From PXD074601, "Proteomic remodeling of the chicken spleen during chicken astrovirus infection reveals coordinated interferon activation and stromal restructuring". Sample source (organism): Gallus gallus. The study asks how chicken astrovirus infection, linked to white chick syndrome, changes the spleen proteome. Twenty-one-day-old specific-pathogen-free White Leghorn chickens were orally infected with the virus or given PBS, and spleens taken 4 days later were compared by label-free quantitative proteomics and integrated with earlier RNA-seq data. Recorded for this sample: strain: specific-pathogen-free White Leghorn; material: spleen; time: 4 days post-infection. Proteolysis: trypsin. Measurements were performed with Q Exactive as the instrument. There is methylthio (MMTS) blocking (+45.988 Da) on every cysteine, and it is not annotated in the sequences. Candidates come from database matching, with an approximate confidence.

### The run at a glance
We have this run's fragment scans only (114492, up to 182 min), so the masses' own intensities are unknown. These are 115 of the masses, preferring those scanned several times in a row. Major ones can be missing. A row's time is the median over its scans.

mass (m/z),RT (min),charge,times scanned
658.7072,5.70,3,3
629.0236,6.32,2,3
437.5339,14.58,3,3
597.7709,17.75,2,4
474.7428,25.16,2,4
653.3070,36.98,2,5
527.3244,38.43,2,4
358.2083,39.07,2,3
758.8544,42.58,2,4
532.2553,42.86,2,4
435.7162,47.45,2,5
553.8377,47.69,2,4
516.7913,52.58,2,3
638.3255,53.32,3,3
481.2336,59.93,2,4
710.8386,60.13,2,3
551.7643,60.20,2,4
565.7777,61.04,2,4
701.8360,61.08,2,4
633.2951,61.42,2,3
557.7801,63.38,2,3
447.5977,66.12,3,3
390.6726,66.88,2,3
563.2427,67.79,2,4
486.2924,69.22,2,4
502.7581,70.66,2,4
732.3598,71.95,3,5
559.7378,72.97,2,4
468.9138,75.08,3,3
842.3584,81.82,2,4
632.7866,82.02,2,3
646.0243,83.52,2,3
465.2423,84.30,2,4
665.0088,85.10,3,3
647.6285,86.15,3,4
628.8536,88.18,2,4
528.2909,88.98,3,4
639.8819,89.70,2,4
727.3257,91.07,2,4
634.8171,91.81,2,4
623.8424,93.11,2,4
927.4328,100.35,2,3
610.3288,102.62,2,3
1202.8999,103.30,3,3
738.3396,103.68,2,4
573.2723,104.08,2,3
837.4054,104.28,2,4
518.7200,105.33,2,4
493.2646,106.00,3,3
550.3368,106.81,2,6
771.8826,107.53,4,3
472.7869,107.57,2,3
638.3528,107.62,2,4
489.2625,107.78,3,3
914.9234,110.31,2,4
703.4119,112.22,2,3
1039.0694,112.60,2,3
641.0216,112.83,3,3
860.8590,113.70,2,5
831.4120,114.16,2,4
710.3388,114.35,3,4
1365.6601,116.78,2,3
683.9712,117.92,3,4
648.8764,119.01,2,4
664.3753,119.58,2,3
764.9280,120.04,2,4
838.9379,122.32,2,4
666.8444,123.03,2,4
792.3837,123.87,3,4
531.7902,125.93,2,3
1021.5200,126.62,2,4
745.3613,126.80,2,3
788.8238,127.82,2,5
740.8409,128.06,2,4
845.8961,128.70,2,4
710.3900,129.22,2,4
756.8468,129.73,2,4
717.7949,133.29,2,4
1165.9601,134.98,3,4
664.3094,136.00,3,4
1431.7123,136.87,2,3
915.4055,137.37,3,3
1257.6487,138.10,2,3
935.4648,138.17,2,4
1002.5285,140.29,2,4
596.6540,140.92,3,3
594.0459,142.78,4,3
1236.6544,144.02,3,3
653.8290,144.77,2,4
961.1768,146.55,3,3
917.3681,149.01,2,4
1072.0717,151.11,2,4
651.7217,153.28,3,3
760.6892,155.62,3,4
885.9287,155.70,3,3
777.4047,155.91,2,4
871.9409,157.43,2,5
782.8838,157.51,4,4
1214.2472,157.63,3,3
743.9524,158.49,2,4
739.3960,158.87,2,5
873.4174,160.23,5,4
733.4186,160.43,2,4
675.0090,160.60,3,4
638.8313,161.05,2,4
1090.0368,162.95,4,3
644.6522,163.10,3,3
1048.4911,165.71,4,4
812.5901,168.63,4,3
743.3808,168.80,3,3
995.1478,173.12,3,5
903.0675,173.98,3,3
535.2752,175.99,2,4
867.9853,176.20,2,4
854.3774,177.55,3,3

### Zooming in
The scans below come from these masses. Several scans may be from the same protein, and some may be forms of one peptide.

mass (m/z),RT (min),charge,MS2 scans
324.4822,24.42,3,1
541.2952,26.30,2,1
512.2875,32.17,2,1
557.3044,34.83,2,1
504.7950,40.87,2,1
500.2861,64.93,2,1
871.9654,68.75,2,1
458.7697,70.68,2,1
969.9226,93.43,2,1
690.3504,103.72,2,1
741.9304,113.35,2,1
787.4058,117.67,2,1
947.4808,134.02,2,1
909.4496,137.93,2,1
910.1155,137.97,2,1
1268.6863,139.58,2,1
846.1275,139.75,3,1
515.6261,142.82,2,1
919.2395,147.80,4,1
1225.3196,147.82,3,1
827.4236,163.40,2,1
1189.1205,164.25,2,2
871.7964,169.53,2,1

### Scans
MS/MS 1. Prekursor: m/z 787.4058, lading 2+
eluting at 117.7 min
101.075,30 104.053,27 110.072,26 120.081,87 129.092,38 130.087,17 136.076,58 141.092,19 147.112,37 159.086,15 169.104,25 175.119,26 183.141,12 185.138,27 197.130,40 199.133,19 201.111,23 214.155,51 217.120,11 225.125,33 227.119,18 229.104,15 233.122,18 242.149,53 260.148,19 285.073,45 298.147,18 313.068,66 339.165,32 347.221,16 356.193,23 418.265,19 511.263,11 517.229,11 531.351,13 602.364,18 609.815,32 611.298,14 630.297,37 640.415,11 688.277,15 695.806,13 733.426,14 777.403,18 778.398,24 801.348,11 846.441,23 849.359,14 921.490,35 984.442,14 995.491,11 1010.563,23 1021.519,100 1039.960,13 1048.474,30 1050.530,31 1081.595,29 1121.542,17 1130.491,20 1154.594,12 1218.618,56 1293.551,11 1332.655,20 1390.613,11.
Fragment assignments: y1 (147.112), y4 (418.265), y5 (531.351), y7 (733.426), y9 (921.490), y10 (1050.530), y12 (1218.618), y12++ (609.815), y13 (1332.655), b2 (242.149), b3 (356.193), y1-NH3 (130.087), b2-NH3 (225.125), b3-NH3 (339.165), a2 (214.155), prec-H2O++ (778.398), imm(M) (104.053)
Rank 1: QLNPAEGMMAIATVK
Confidence: 98%
Other contenders: none found
From: Complement C3 (A0A8V0X8L8)

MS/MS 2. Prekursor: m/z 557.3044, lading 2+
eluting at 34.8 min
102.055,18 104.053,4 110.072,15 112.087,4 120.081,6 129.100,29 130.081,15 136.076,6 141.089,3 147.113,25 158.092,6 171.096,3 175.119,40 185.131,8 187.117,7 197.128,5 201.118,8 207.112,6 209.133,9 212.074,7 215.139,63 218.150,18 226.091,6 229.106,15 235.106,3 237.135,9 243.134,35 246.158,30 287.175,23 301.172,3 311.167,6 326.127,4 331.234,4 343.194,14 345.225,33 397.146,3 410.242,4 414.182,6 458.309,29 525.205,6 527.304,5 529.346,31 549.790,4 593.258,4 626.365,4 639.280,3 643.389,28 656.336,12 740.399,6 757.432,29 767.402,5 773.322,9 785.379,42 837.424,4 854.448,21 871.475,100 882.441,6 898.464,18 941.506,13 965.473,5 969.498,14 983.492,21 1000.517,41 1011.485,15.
Fragment assignments: y1 (175.119), y2 (246.158), y3 (345.225), y4 (458.309), y5 (529.346), y6 (643.389), y7 (757.432), y8 (871.475), y9 (1000.517), b2 (243.134), y1-NH3 (158.092), y6-NH3 (626.365), y7-NH3 (740.399), y8-NH3 (854.448), y9-NH3 (983.492), b6-NH3 (639.280), a2 (215.139), imm(E) (102.055), imm(R-NH3) (112.087)
Rank 1: IENNNALVAR
Confidence: 99%
Other contenders: none found
From: Complement C3 (A0A8V0X8L8)

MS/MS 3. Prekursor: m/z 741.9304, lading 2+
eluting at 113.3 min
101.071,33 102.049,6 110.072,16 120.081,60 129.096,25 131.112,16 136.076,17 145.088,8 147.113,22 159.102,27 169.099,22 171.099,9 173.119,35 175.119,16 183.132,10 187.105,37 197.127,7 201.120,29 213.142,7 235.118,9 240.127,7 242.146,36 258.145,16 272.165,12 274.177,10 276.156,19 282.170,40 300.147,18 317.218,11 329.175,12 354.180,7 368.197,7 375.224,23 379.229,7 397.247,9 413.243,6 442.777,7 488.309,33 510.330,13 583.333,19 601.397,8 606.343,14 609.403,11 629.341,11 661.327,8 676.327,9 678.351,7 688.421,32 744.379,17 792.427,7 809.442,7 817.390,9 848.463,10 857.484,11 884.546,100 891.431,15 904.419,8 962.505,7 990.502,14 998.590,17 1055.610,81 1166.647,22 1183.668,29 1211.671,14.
Fragment assignments: y1 (147.113), y2 (276.156), y3 (375.224), y4 (488.309), y5 (601.397), y6 (688.421), y8 (884.546), y8++ (442.777), y9 (998.590), y10 (1055.610), y11 (1183.668), b2 (187.105), y2-H2O (258.145), y11-NH3 (1166.647), y11-H2O++ (583.333), b2-H2O (169.099), int. PV (197.127), int. PVSI (397.247), int. PVSIL (510.330), imm(Q) (101.071)
Rank 1: VSIQGNPVSILVEK
Confidence: 99%
Other contenders: none found
From: Complement C3 (A0A8V0X8L8)

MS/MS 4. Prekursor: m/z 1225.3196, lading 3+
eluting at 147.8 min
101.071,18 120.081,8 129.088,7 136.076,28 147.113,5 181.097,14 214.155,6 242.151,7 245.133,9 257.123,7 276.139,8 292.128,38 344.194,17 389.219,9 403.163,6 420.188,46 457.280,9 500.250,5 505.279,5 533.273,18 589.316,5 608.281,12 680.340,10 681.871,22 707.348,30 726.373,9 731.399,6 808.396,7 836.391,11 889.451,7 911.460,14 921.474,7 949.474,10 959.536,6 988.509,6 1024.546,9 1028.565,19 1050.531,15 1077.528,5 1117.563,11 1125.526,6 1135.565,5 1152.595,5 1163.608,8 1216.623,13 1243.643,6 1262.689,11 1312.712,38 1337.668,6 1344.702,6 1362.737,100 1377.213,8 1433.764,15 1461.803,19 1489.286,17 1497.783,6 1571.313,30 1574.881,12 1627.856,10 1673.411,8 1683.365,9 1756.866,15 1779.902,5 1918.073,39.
Fragment assignments: y1 (147.113), y5 (589.316), y6 (726.373), y8 (911.460), y9 (1024.546), y10 (1152.595), y12 (1362.737), y12++ (681.871), y13 (1461.803), y13++ (731.399), y14 (1574.881), y17 (1918.073), y17++ (959.536), y24++ (1312.712), y25++ (1377.213), y26++ (1433.764), y27++ (1497.783), y28++ (1571.313), y29++ (1627.856), b2 (292.128), b3 (420.188), b4 (533.273), b5 (680.340), b6 (808.396), b7 (921.474), b8 (1050.531), b15 (1756.866), y10-NH3 (1135.565), y12-H2O (1344.702), y27-NH3++ (1489.286), y30-NH3++ (1683.365), b3-NH3 (403.163), a4 (505.279), int. QI-CO (214.155), int. QI (242.151), int. QQ (257.123), int. VPF (344.194), int. QIF (389.219), int. PFVI (457.280), int. PQSSHA (608.281), imm(Q) (101.071), imm(F) (120.081), imm(Y) (136.076)
Rank 1: YQQIFQLEPQSSHAVPFVIVPLQLGQHDVEVK
Confidence: 99%
Other contenders: none found
From: Complement C3 (A0A8V0X8L8)

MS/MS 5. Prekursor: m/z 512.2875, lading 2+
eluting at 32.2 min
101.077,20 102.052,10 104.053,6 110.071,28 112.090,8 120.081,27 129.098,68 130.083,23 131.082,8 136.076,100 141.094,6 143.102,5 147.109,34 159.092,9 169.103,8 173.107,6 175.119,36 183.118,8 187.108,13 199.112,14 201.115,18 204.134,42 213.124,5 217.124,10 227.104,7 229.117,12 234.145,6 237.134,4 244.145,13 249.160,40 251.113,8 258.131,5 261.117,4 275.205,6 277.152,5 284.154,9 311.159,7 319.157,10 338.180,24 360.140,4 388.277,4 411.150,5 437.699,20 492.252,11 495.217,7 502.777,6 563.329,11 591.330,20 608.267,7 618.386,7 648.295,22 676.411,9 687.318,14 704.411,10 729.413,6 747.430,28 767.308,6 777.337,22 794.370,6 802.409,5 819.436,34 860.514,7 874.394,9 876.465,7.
Fragment assignments: y2 (204.134), y3 (319.157), b4 (492.252), b5 (591.330), b6 (704.411), b7 (819.436), b8 (876.465), y2-NH3 (187.108), b7-NH3 (802.409), a5 (563.329), a6 (676.411), prec-H2O++ (502.777), imm(Y) (136.076)
Rank 1: RATYVLDGK with an M+1 precursor
Confidence: 98%
Other contenders: none found
From: Complement C3 (A0A8V0X8L8)

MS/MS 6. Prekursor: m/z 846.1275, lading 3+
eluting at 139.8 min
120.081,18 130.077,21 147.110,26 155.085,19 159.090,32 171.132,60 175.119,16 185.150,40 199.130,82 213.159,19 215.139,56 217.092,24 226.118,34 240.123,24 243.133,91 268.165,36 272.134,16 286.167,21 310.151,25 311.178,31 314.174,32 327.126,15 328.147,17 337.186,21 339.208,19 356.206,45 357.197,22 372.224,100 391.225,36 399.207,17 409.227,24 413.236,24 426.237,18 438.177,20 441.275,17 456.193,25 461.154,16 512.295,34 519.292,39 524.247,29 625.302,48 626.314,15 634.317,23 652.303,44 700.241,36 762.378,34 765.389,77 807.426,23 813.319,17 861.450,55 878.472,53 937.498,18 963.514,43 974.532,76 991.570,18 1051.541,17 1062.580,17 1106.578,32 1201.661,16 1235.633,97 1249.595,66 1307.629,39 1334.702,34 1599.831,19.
Fragment assignments: y1 (147.110), y3 (372.224), y4 (519.292), y5 (634.317), y6 (762.378), y7 (861.450), y8 (974.532), y10 (1201.661), y14 (1599.831), b4 (441.275), imm(F) (120.081)
Rank 1: VVLEAPGLSAPTEANILVQDFPQK
Confidence: 90%
Other contenders: none found
From: Complement C3 (A0A8V0X8L8)

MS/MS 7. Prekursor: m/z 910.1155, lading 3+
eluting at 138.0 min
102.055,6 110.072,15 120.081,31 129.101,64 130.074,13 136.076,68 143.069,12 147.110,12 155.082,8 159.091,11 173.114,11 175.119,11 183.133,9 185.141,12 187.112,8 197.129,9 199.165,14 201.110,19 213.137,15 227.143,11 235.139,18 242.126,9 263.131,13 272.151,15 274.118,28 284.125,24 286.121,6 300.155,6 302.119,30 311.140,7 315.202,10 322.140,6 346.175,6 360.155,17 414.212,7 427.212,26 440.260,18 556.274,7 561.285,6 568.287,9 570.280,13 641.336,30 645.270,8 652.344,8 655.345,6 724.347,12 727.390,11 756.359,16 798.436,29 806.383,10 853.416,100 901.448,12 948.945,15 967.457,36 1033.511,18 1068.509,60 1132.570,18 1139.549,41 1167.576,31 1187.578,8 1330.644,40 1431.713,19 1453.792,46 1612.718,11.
Fragment assignments: y1 (175.119), y4 (440.260), y6 (641.336), y7 (756.359), y8 (853.416), y8++ (427.212), y9 (967.457), y10 (1068.509), y11 (1167.576), y12 (1330.644), b2 (311.140), b6 (724.347), int. PGM (286.121), int. PFD (360.155), int. PGMPFD (645.270), imm(F) (120.081), imm(Y) (136.076)
Rank 1: YFKPGMPFDLTVYVTNPDNSPAPR with an M+2 precursor
Confidence: 90%
Other contenders: none found
From: Complement C3 (A0A8V0X8L8)

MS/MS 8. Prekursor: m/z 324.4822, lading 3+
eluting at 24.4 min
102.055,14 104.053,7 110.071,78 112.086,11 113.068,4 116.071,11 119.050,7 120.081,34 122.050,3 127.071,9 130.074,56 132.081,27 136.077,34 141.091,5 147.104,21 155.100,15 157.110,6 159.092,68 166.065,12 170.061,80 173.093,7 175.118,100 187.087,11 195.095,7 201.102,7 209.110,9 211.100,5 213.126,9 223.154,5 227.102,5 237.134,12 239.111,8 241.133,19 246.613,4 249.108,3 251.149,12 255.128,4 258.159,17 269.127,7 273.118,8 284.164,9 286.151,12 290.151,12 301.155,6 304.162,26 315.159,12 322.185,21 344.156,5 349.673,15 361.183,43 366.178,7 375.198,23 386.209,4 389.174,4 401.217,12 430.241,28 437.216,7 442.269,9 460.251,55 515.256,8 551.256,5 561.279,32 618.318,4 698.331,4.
Fragment assignments: y1 (175.118), y2 (304.162), y3 (375.198), y4 (561.279), y5 (698.331), y5++ (349.673), y1-H2O (157.110), y2-H2O (286.151), imm(E) (102.055), imm(H) (110.071), imm(R-NH3) (112.086), imm(W) (159.092)
Rank 1: DGTHWAER
Confidence: 99%
Other contenders: none found
From: Complement C3 (A0A8V0X8L8)

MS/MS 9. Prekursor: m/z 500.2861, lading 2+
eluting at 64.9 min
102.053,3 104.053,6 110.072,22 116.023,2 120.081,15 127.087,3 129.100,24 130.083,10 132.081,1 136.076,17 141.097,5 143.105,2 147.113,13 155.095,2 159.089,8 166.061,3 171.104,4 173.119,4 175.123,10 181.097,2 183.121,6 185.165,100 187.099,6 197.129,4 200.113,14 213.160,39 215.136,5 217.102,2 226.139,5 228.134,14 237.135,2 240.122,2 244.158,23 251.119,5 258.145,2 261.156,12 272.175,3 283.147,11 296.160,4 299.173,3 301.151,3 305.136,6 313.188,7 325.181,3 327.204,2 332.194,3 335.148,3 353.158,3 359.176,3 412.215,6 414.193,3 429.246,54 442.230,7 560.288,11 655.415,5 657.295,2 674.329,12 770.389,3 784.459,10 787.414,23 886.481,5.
Fragment assignments: y1 (147.113), y2 (261.156), y3 (332.194), y4 (429.246), y5 (560.288), y6 (674.329), y7 (787.414), y8 (886.481), b2 (213.160), y4-NH3 (412.215), y7-NH3 (770.389), a2 (185.165), int. LN (228.134), int. VLN (327.204), int. LNM (359.176), imm(M) (104.053)
Rank 1: LVLNMPANK
Confidence: 99%
Other contenders: none found
From: Complement C3 (A0A8V0X8L8)

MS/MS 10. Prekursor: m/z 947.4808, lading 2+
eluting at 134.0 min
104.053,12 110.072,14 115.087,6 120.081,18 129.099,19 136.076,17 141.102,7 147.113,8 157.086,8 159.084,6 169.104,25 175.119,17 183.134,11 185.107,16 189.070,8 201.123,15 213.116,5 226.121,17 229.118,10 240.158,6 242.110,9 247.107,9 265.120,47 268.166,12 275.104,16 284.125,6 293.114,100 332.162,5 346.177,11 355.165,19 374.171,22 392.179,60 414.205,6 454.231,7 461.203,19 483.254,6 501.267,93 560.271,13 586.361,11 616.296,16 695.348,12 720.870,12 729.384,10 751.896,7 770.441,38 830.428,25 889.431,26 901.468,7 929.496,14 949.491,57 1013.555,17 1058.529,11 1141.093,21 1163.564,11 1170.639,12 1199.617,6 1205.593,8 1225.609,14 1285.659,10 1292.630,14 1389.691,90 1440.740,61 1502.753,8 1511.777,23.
Fragment assignments: y1 (147.113), y4 (501.267), y5 (616.296), y6 (729.384), y7 (830.428), y8 (929.496), y9 (1058.529), y10 (1205.593), y11 (1292.630), y12 (1389.691), y12++ (695.348), y13 (1502.753), y13++ (751.896), b2 (293.114), b3 (392.179), y4-H2O (483.254), b2-H2O (275.104), b3-H2O (374.171), a2 (265.120), int. VT (201.123), int. PQ (226.121), int. EV (229.118), int. PSF (332.162), int. LDPQ (454.231), int. PSFE (461.203), int. PSFEV (560.271), imm(F) (120.081), imm(Y) (136.076)
Rank 1: EYVLPSFEVTLDPQEK
Confidence: 99%
Other contenders: none found
From: Complement C3 (A0A8V0X8L8)

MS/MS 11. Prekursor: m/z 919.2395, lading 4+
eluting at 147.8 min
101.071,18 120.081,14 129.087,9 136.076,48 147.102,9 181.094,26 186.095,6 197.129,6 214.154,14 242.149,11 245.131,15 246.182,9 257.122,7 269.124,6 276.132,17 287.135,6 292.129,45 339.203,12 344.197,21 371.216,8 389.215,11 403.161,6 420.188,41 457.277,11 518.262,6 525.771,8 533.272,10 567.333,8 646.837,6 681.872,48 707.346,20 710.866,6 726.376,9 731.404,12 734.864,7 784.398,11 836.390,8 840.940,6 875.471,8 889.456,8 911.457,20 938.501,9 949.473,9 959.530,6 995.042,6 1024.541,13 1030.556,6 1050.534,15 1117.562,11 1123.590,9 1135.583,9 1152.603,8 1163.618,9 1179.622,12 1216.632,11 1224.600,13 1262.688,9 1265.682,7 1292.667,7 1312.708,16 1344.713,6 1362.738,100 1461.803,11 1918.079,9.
The same neutral mass as scan 4, at another charge and at about the same time. The peaks in common include that scan's y9, y10, y12, y12++, y13, y13++, y17 and y24++.
Fragment assignments: y2 (246.182), y6 (726.376), y8 (911.457), y9 (1024.541), y10 (1152.603), y11 (1265.682), y12 (1362.738), y12++ (681.872), y13 (1461.803), y13++ (731.404), y17 (1918.079), y24++ (1312.708), y24+++ (875.471), b2 (292.129), b3 (420.188), b4 (533.272), b8 (1050.534), y10-NH3 (1135.583), y12-H2O (1344.713), b3-NH3 (403.161), int. VP (197.129), int. QI-CO (214.154), int. QI (242.149), int. QQ (257.122), int. FQ (276.132), int. PLQ (339.203), int. VPF (344.197), int. PFVI (457.277), int. FQLE (518.262), imm(Q) (101.071), imm(F) (120.081), imm(Y) (136.076)
Rank 1: YQQIFQLEPQSSHAVPFVIVPLQLGQHDVEVK
Confidence: 90%
Other contenders: none found
From: Complement C3 (A0A8V0X8L8)

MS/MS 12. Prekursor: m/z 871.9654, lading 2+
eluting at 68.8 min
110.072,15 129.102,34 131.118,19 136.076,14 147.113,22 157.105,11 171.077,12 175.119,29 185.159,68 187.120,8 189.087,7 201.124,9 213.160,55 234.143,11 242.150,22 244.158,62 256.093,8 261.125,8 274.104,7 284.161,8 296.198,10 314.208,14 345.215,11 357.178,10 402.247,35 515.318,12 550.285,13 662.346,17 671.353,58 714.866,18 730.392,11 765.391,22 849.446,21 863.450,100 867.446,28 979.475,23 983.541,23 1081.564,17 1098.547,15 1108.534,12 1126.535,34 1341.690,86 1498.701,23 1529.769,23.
Fragment assignments: y1 (147.113), y3 (345.215), y6 (730.392), y7 (867.446), y9 (1081.564), y11 (1341.690), y11++ (671.353), y12++ (714.866), y13 (1529.769), y13++ (765.391), b2 (213.160), b3 (314.208), y1-H2O (129.102), y7-H2O (849.446), y11-H2O++ (662.346), b3-H2O (296.198), int. TS-H2O (171.077), int. TS (189.087), int. VT (201.124), int. PY (261.125), imm(H) (110.072), imm(Y) (136.076)
Rank 1: IVTSPYTIHFTHTPK with an M+1 precursor
Confidence: 99%
Other contenders: none found
From: Complement C3 (A0A8V0X8L8)

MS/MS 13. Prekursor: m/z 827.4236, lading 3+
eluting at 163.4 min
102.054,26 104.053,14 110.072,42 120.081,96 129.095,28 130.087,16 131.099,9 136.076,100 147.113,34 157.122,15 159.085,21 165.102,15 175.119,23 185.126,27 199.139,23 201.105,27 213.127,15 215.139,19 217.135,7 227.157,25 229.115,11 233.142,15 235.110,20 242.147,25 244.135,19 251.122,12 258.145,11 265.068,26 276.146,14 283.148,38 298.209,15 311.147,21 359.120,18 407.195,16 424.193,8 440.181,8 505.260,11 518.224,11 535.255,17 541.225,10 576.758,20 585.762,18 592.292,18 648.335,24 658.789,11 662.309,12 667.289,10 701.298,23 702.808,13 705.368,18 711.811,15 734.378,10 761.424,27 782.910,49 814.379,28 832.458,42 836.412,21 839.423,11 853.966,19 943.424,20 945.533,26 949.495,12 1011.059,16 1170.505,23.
Fragment assignments: y1 (147.113), y3 (407.195), y4 (535.255), y5 (648.335), y6 (761.424), y7 (832.458), y8 (945.533), b4 (424.193), b6 (701.298), b7 (814.379), b8 (943.424), b13++ (711.811), y1-NH3 (130.087), y2-H2O (258.145), y4-NH3 (518.224), b11-H2O (1170.505), b11-H2O++ (585.762), b12-H2O++ (667.289), b13-H2O++ (702.808), int. ALL (298.209), imm(E) (102.054), imm(M) (104.053), imm(H) (110.072), imm(Y) (136.076)
Rank 1: NAHTYNIEGTSYALLALLQMEK
Confidence: 99%
Other contenders: none found
From: Complement C3 (A0A8V0X8L8)

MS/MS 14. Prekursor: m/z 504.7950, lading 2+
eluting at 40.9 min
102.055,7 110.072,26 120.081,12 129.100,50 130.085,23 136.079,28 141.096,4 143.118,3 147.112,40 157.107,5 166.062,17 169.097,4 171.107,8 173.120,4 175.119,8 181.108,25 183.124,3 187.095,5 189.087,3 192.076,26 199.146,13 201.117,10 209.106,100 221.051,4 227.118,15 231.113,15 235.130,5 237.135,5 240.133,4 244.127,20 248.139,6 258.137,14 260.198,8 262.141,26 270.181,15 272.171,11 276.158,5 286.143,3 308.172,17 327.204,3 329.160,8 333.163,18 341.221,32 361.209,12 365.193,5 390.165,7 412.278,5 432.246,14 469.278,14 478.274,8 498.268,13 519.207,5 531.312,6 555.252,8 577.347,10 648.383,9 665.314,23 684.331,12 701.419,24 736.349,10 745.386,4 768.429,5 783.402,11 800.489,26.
Fragment assignments: y1 (147.112), y2 (262.141), y3 (361.209), y4 (432.246), y5 (531.312), y7 (701.419), y8 (800.489), y9++ (469.278), b2 (209.106), b3 (308.172), b4 (365.193), b5 (478.274), b6 (577.347), b7 (648.383), y1-NH3 (130.085), y2-H2O (244.127), a2 (181.108), int. HV (237.135), int. VGL (270.181), int. GLVA (341.221), imm(H) (110.072)
Rank 1: AHVGLVAVDK
Confidence: 99%
Other contenders: none found
From: Complement C3 (A0A8V0X8L8)

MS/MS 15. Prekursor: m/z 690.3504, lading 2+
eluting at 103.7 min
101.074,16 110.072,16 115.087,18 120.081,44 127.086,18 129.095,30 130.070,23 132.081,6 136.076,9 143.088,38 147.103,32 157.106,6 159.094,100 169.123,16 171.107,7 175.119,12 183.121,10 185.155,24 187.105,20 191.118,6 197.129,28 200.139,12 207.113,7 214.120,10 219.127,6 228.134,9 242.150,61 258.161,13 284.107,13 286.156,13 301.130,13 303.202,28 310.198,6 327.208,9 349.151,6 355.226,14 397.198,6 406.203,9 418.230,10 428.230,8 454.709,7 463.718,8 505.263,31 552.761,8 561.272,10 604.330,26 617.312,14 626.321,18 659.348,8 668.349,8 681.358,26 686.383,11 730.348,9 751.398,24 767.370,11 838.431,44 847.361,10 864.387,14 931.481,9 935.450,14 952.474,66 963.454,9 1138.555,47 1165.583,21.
Fragment assignments: y3 (303.202), y4 (418.230), y5 (505.263), y6 (604.330), y7 (751.398), y8 (838.431), y9 (952.474), y10 (1138.555), b3 (242.150), b4 (428.230), y9-NH3 (935.450), y10-NH3++ (561.272), a2 (115.087), int. VW-CO (258.161), int. VW (286.156), int. WN (301.130), int. NSF (349.151), imm(F) (120.081), imm(W) (159.094)
Rank 1: AAVWNSFVSDGVK
Confidence: 99%
Other contenders: none found
From: Complement C3 (A0A8V0X8L8)

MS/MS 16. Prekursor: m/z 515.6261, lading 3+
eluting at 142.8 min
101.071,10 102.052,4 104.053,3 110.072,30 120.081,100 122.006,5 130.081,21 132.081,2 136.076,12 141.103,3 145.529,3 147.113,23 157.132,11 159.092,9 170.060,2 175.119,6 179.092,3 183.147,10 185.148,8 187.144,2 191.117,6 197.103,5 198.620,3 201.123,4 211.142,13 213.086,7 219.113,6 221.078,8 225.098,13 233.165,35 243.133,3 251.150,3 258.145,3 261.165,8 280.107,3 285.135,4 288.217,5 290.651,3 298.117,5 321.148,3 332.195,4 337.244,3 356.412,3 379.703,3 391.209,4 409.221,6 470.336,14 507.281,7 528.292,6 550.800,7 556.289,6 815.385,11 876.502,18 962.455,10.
Fragment assignments: y1 (147.113), y3++ (187.144), y4 (470.336), y7 (876.502), y8++ (507.281), y9++ (550.800), b2 (261.165), b3 (332.195), a2 (233.165), int. FA-CO (191.117), int. SH-CO (197.103), int. LS (201.123), int. FA (219.113), int. SH (225.098), int. HF (285.135), int. ALSH (409.221), imm(Q) (101.071), imm(M) (104.053), imm(H) (110.072), imm(F) (120.081)
Rank 1: LFALSHFMQPLLK
Confidence: 99%
Other contenders: none found
From: Complement C3 (A0A8V0X8L8)

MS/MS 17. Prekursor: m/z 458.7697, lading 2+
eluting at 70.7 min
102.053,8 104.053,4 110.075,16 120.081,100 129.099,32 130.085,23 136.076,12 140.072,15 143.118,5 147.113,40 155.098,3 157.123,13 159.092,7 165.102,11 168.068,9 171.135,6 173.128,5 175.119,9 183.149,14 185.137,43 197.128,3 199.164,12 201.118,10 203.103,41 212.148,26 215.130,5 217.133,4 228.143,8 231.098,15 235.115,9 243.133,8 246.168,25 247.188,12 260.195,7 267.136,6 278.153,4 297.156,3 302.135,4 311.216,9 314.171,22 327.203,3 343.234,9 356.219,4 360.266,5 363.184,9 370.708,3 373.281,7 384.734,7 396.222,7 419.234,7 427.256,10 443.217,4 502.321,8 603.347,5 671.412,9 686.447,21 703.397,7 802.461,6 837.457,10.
Fragment assignments: y1 (147.113), y2 (260.195), y3 (373.281), y4 (502.321), y6 (686.447), b2 (231.098), b3 (302.135), y1-NH3 (130.085), a2 (203.103), int. EAI (314.171), int. IEL (356.219), int. AIEL (427.256), int. EAIE (443.217)
Rank 1: TEAIELIK
Confidence: 99%
Other contenders: none found
From: Complement C3 (A0A8V0X8L8)

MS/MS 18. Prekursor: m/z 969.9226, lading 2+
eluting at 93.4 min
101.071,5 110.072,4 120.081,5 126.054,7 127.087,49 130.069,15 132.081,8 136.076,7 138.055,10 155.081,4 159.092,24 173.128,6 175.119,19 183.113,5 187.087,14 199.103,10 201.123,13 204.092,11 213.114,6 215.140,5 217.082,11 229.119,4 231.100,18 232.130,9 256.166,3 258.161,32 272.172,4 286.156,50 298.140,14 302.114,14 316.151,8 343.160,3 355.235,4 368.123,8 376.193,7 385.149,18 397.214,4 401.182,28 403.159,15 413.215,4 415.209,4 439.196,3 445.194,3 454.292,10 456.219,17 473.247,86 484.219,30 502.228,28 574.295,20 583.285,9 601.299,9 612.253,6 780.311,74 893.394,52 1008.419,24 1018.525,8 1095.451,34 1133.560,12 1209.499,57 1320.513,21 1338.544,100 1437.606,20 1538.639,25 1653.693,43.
Fragment assignments: y1 (175.119), y4 (376.193), y5 (473.247), y6 (574.295), y8 (780.311), y9 (893.394), y10 (1008.419), y11 (1095.451), y12 (1209.499), y13 (1338.544), y14 (1437.606), y15 (1538.639), y16 (1653.693), b2 (286.156), b3 (401.182), b4 (502.228), b5 (601.299), y5-NH3 (456.219), y13-H2O (1320.513), b4-H2O (484.219), b5-H2O (583.285), a2 (258.161), int. PG-CO (127.087), int. PG (155.081), int. TV-CO (173.128), int. TV-H2O (183.113), int. TV (201.123), int. DT (217.082), int. VE (229.119), int. DTV-H2O (298.140), int. WD (302.114), int. DTV (316.151), int. VEN (343.160), int. WDT-H2O (385.149), int. WDT (403.159), int. DTVE (445.194), imm(W) (159.092)
Rank 1: VWDTVENSDIGCTPGSGR
Confidence: 99%
Other contenders: none found
From: Complement C3 (A0A8V0X8L8)

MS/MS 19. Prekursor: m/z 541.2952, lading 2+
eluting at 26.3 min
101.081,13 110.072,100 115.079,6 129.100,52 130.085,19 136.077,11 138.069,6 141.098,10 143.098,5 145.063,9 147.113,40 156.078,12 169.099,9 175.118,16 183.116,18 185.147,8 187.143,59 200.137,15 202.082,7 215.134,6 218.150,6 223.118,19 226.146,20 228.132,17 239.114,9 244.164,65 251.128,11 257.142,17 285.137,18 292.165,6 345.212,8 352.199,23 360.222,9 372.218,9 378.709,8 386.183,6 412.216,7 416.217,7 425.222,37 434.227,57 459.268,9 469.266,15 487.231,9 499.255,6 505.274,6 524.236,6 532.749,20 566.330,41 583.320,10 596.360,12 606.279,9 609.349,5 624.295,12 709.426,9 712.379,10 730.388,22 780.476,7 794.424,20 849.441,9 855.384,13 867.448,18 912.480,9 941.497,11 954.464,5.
Fragment assignments: y1 (147.113), y2 (244.164), y3 (345.212), y5 (583.320), y5++ (292.165), y6 (730.388), y7 (867.448), y7++ (434.227), b3 (352.199), y1-NH3 (130.085), y6-H2O (712.379), y7-H2O (849.441), y7-H2O++ (425.222), a2 (187.143), int. TH (239.114), int. HF-CO (257.142), int. HF (285.137), int. HFT (386.183), int. FTHT (487.231), imm(H) (110.072)
Rank 1: TIHFTHTPK
Confidence: 99%
Other contenders: none found
From: Complement C3 (A0A8V0X8L8)

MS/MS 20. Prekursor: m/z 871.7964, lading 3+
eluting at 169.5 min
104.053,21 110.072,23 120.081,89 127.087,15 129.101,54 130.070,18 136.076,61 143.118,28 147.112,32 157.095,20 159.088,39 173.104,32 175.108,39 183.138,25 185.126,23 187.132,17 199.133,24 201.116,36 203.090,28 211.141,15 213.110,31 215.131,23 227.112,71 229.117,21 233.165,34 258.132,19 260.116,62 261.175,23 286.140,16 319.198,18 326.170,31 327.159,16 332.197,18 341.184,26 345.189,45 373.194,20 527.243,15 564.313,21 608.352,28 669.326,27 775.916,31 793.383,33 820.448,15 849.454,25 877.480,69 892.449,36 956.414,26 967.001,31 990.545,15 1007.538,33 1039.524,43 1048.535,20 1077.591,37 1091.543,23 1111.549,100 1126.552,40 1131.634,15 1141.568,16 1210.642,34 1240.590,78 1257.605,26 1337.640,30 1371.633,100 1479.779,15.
Fragment assignments: y1 (147.112), y3 (319.198), y7 (820.448), y8 (877.480), y9 (990.545), y10 (1077.591), b3 (286.140), b10 (1111.549), b12 (1337.640), b12++ (669.326), y1-H2O (129.101), int. PEV (326.170), imm(H) (110.072), imm(F) (120.081)
Rank 1: N[Deamidated]GIFSINHNLPEVVSLGTWTITAK with an M+1 precursor
Confidence: 80%
Other contenders: none found
From: Complement C3 (A0A8V0X8L8), if the peptide is right

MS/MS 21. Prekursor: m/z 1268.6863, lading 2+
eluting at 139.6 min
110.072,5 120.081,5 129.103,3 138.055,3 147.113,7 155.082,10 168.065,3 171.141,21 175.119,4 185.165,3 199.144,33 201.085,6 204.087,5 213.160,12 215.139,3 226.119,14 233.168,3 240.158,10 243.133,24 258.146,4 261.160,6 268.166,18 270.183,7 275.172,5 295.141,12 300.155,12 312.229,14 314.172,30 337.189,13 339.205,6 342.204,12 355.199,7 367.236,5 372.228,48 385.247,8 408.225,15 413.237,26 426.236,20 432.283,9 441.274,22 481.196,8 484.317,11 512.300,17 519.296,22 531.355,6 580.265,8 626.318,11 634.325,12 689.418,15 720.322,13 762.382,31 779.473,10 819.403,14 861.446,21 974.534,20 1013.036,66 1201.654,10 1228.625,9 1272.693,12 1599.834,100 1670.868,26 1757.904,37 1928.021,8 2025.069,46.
Same neutral mass as scan 6, in a different charge state and at about the same time. Shared peaks include that scan's y3, y4, y5, y6, y7, y8, y10 and y14.
Fragment assignments: y1 (147.113), y2 (275.172), y3 (372.228), y4 (519.296), y5 (634.325), y6 (762.382), y7 (861.446), y8 (974.534), y10 (1201.654), y11 (1272.693), y14 (1599.834), y15 (1670.868), y16 (1757.904), y18 (1928.021), y19 (2025.069), y19++ (1013.036), b2 (199.144), b3 (312.229), b4 (441.274), b5 (512.300), b8 (779.473), y1-H2O (129.103), y2-NH3 (258.146), y3-NH3 (355.199), a5 (484.317), int. PG (155.082), int. VL-CO (185.165), int. VL (213.160), int. LE-CO (215.139), int. PQ (226.119), int. LE (243.133), int. PGL (268.166), int. LEA (314.172), int. APGL (339.205), int. VLE (342.204), int. VLEA (413.237), int. PGLSA (426.236), int. PTEANI (626.318), imm(F) (120.081)
Rank 1: VVLEAPGLSAPTEANILVQDFPQK
Confidence: 99%
Other contenders: none found
From: Complement C3 (A0A8V0X8L8)

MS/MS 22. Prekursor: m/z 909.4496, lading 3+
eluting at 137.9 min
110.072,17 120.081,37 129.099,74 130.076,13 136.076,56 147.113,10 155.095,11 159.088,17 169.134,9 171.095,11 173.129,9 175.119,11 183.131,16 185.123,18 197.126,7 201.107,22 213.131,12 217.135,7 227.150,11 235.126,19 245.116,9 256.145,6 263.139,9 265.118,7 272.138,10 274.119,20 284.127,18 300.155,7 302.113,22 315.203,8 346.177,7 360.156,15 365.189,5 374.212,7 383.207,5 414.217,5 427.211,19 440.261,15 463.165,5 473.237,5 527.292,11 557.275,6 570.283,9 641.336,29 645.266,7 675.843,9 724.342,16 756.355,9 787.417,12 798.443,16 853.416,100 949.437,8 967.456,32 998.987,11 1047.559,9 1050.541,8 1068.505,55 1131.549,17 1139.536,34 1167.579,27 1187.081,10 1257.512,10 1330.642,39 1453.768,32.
Fragment assignments: y1 (175.119), y4 (440.261), y5 (527.292), y6 (641.336), y7 (756.355), y8 (853.416), y8++ (427.211), y9 (967.456), y10 (1068.505), y11 (1167.579), y12 (1330.642), b6 (724.342), y9-H2O (949.437), int. VY (263.139), int. PFD (360.156), int. KPGM (414.217), int. PFDL (473.237), int. PGMPFD (645.266), imm(F) (120.081), imm(Y) (136.076)
Rank 1: YFKPGMPFDLTVYVTNPDNSPAPR
Confidence: 90%
Other contenders: none found
From: Complement C3 (A0A8V0X8L8)

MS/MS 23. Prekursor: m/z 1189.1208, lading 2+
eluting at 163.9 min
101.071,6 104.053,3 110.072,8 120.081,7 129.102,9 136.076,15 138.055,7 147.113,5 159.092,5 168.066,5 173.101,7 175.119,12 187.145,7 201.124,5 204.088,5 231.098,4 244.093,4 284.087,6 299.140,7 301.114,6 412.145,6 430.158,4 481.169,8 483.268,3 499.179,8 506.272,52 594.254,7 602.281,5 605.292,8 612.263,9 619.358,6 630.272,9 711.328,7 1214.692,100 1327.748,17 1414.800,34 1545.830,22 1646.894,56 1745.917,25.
Fragment assignments: y1 (175.119), y4 (506.272), y5 (619.358), y11 (1214.692), y13 (1414.800), y14 (1545.830), y15 (1646.894), b4 (430.158), b6 (630.272), b3-H2O (284.087), b4-H2O (412.145), b5-H2O (499.179), b6-H2O (612.263), b7-H2O (711.328), a6 (602.281), int. SL (201.124), int. DQ (244.093), int. GDQ (301.114), imm(Q) (101.071), imm(M) (104.053), imm(F) (120.081)
Rank 1: EGDQSLVTMSLPVTANLIPSFR with an M+2 precursor
Confidence: 90%
Other contenders: none found
From: Complement C3 (A0A8V0X8L8)

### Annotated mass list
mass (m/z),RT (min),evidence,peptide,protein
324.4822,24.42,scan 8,DGTHWAER,Complement C3 (A0A8V0X8L8)
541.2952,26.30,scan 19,TIHFTHTPK,Complement C3 (A0A8V0X8L8)
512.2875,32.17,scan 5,RATYVLDGK with an M+1 precursor,Complement C3 (A0A8V0X8L8)
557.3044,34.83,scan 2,IENNNALVAR,Complement C3 (A0A8V0X8L8)
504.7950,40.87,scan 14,AHVGLVAVDK,Complement C3 (A0A8V0X8L8)
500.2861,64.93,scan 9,LVLNMPANK,Complement C3 (A0A8V0X8L8)
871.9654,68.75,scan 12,IVTSPYTIHFTHTPK with an M+1 precursor,Complement C3 (A0A8V0X8L8)
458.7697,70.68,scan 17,TEAIELIK,Complement C3 (A0A8V0X8L8)
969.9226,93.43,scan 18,VWDTVENSDIGCTPGSGR,Complement C3 (A0A8V0X8L8)
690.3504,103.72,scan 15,AAVWNSFVSDGVK,Complement C3 (A0A8V0X8L8)
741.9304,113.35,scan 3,VSIQGNPVSILVEK,Complement C3 (A0A8V0X8L8)
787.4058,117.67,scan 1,QLNPAEGMMAIATVK,Complement C3 (A0A8V0X8L8)
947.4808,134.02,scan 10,EYVLPSFEVTLDPQEK,Complement C3 (A0A8V0X8L8)
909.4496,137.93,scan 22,YFKPGMPFDLTVYVTNPDNSPAPR,Complement C3 (A0A8V0X8L8)
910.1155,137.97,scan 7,YFKPGMPFDLTVYVTNPDNSPAPR with an M+2 precursor,Complement C3 (A0A8V0X8L8)
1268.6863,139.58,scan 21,VVLEAPGLSAPTEANILVQDFPQK,Complement C3 (A0A8V0X8L8)
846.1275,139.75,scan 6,VVLEAPGLSAPTEANILVQDFPQK,Complement C3 (A0A8V0X8L8)
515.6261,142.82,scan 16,LFALSHFMQPLLK,Complement C3 (A0A8V0X8L8)
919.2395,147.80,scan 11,YQQIFQLEPQSSHAVPFVIVPLQLGQHDVEVK,Complement C3 (A0A8V0X8L8)
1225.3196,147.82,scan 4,YQQIFQLEPQSSHAVPFVIVPLQLGQHDVEVK,Complement C3 (A0A8V0X8L8)
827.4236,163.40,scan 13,NAHTYNIEGTSYALLALLQMEK,Complement C3 (A0A8V0X8L8)
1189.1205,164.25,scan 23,EGDQSLVTMSLPVTANLIPSFR with an M+2 precursor,Complement C3 (A0A8V0X8L8)
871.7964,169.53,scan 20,N[Deamidated]GIFSINHNLPEVVSLGTWTITAK with an M+1 precursor (uncertain),"Complement C3 (A0A8V0X8L8), if the peptide is right"

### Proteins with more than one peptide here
- Scans 1, 2, 3, 4, 5, 6, 7, 8, 9, 10, 11, 12, 13, 14, 15, 16, 17, 18, 19, 21, 22 and 23: 19 peptides of Complement C3 (A0A8V0X8L8). These scans cover residues 239-262, 272-286, 344-356, 421-436, 541-579, 601-609, 702-723, 781-790, 805-822, 900-908, 1071-1115, 1169-1182, 1232-1239, 1402-1431 and 1497-1506 of its 1850 residues. Scan 20 may belong here too.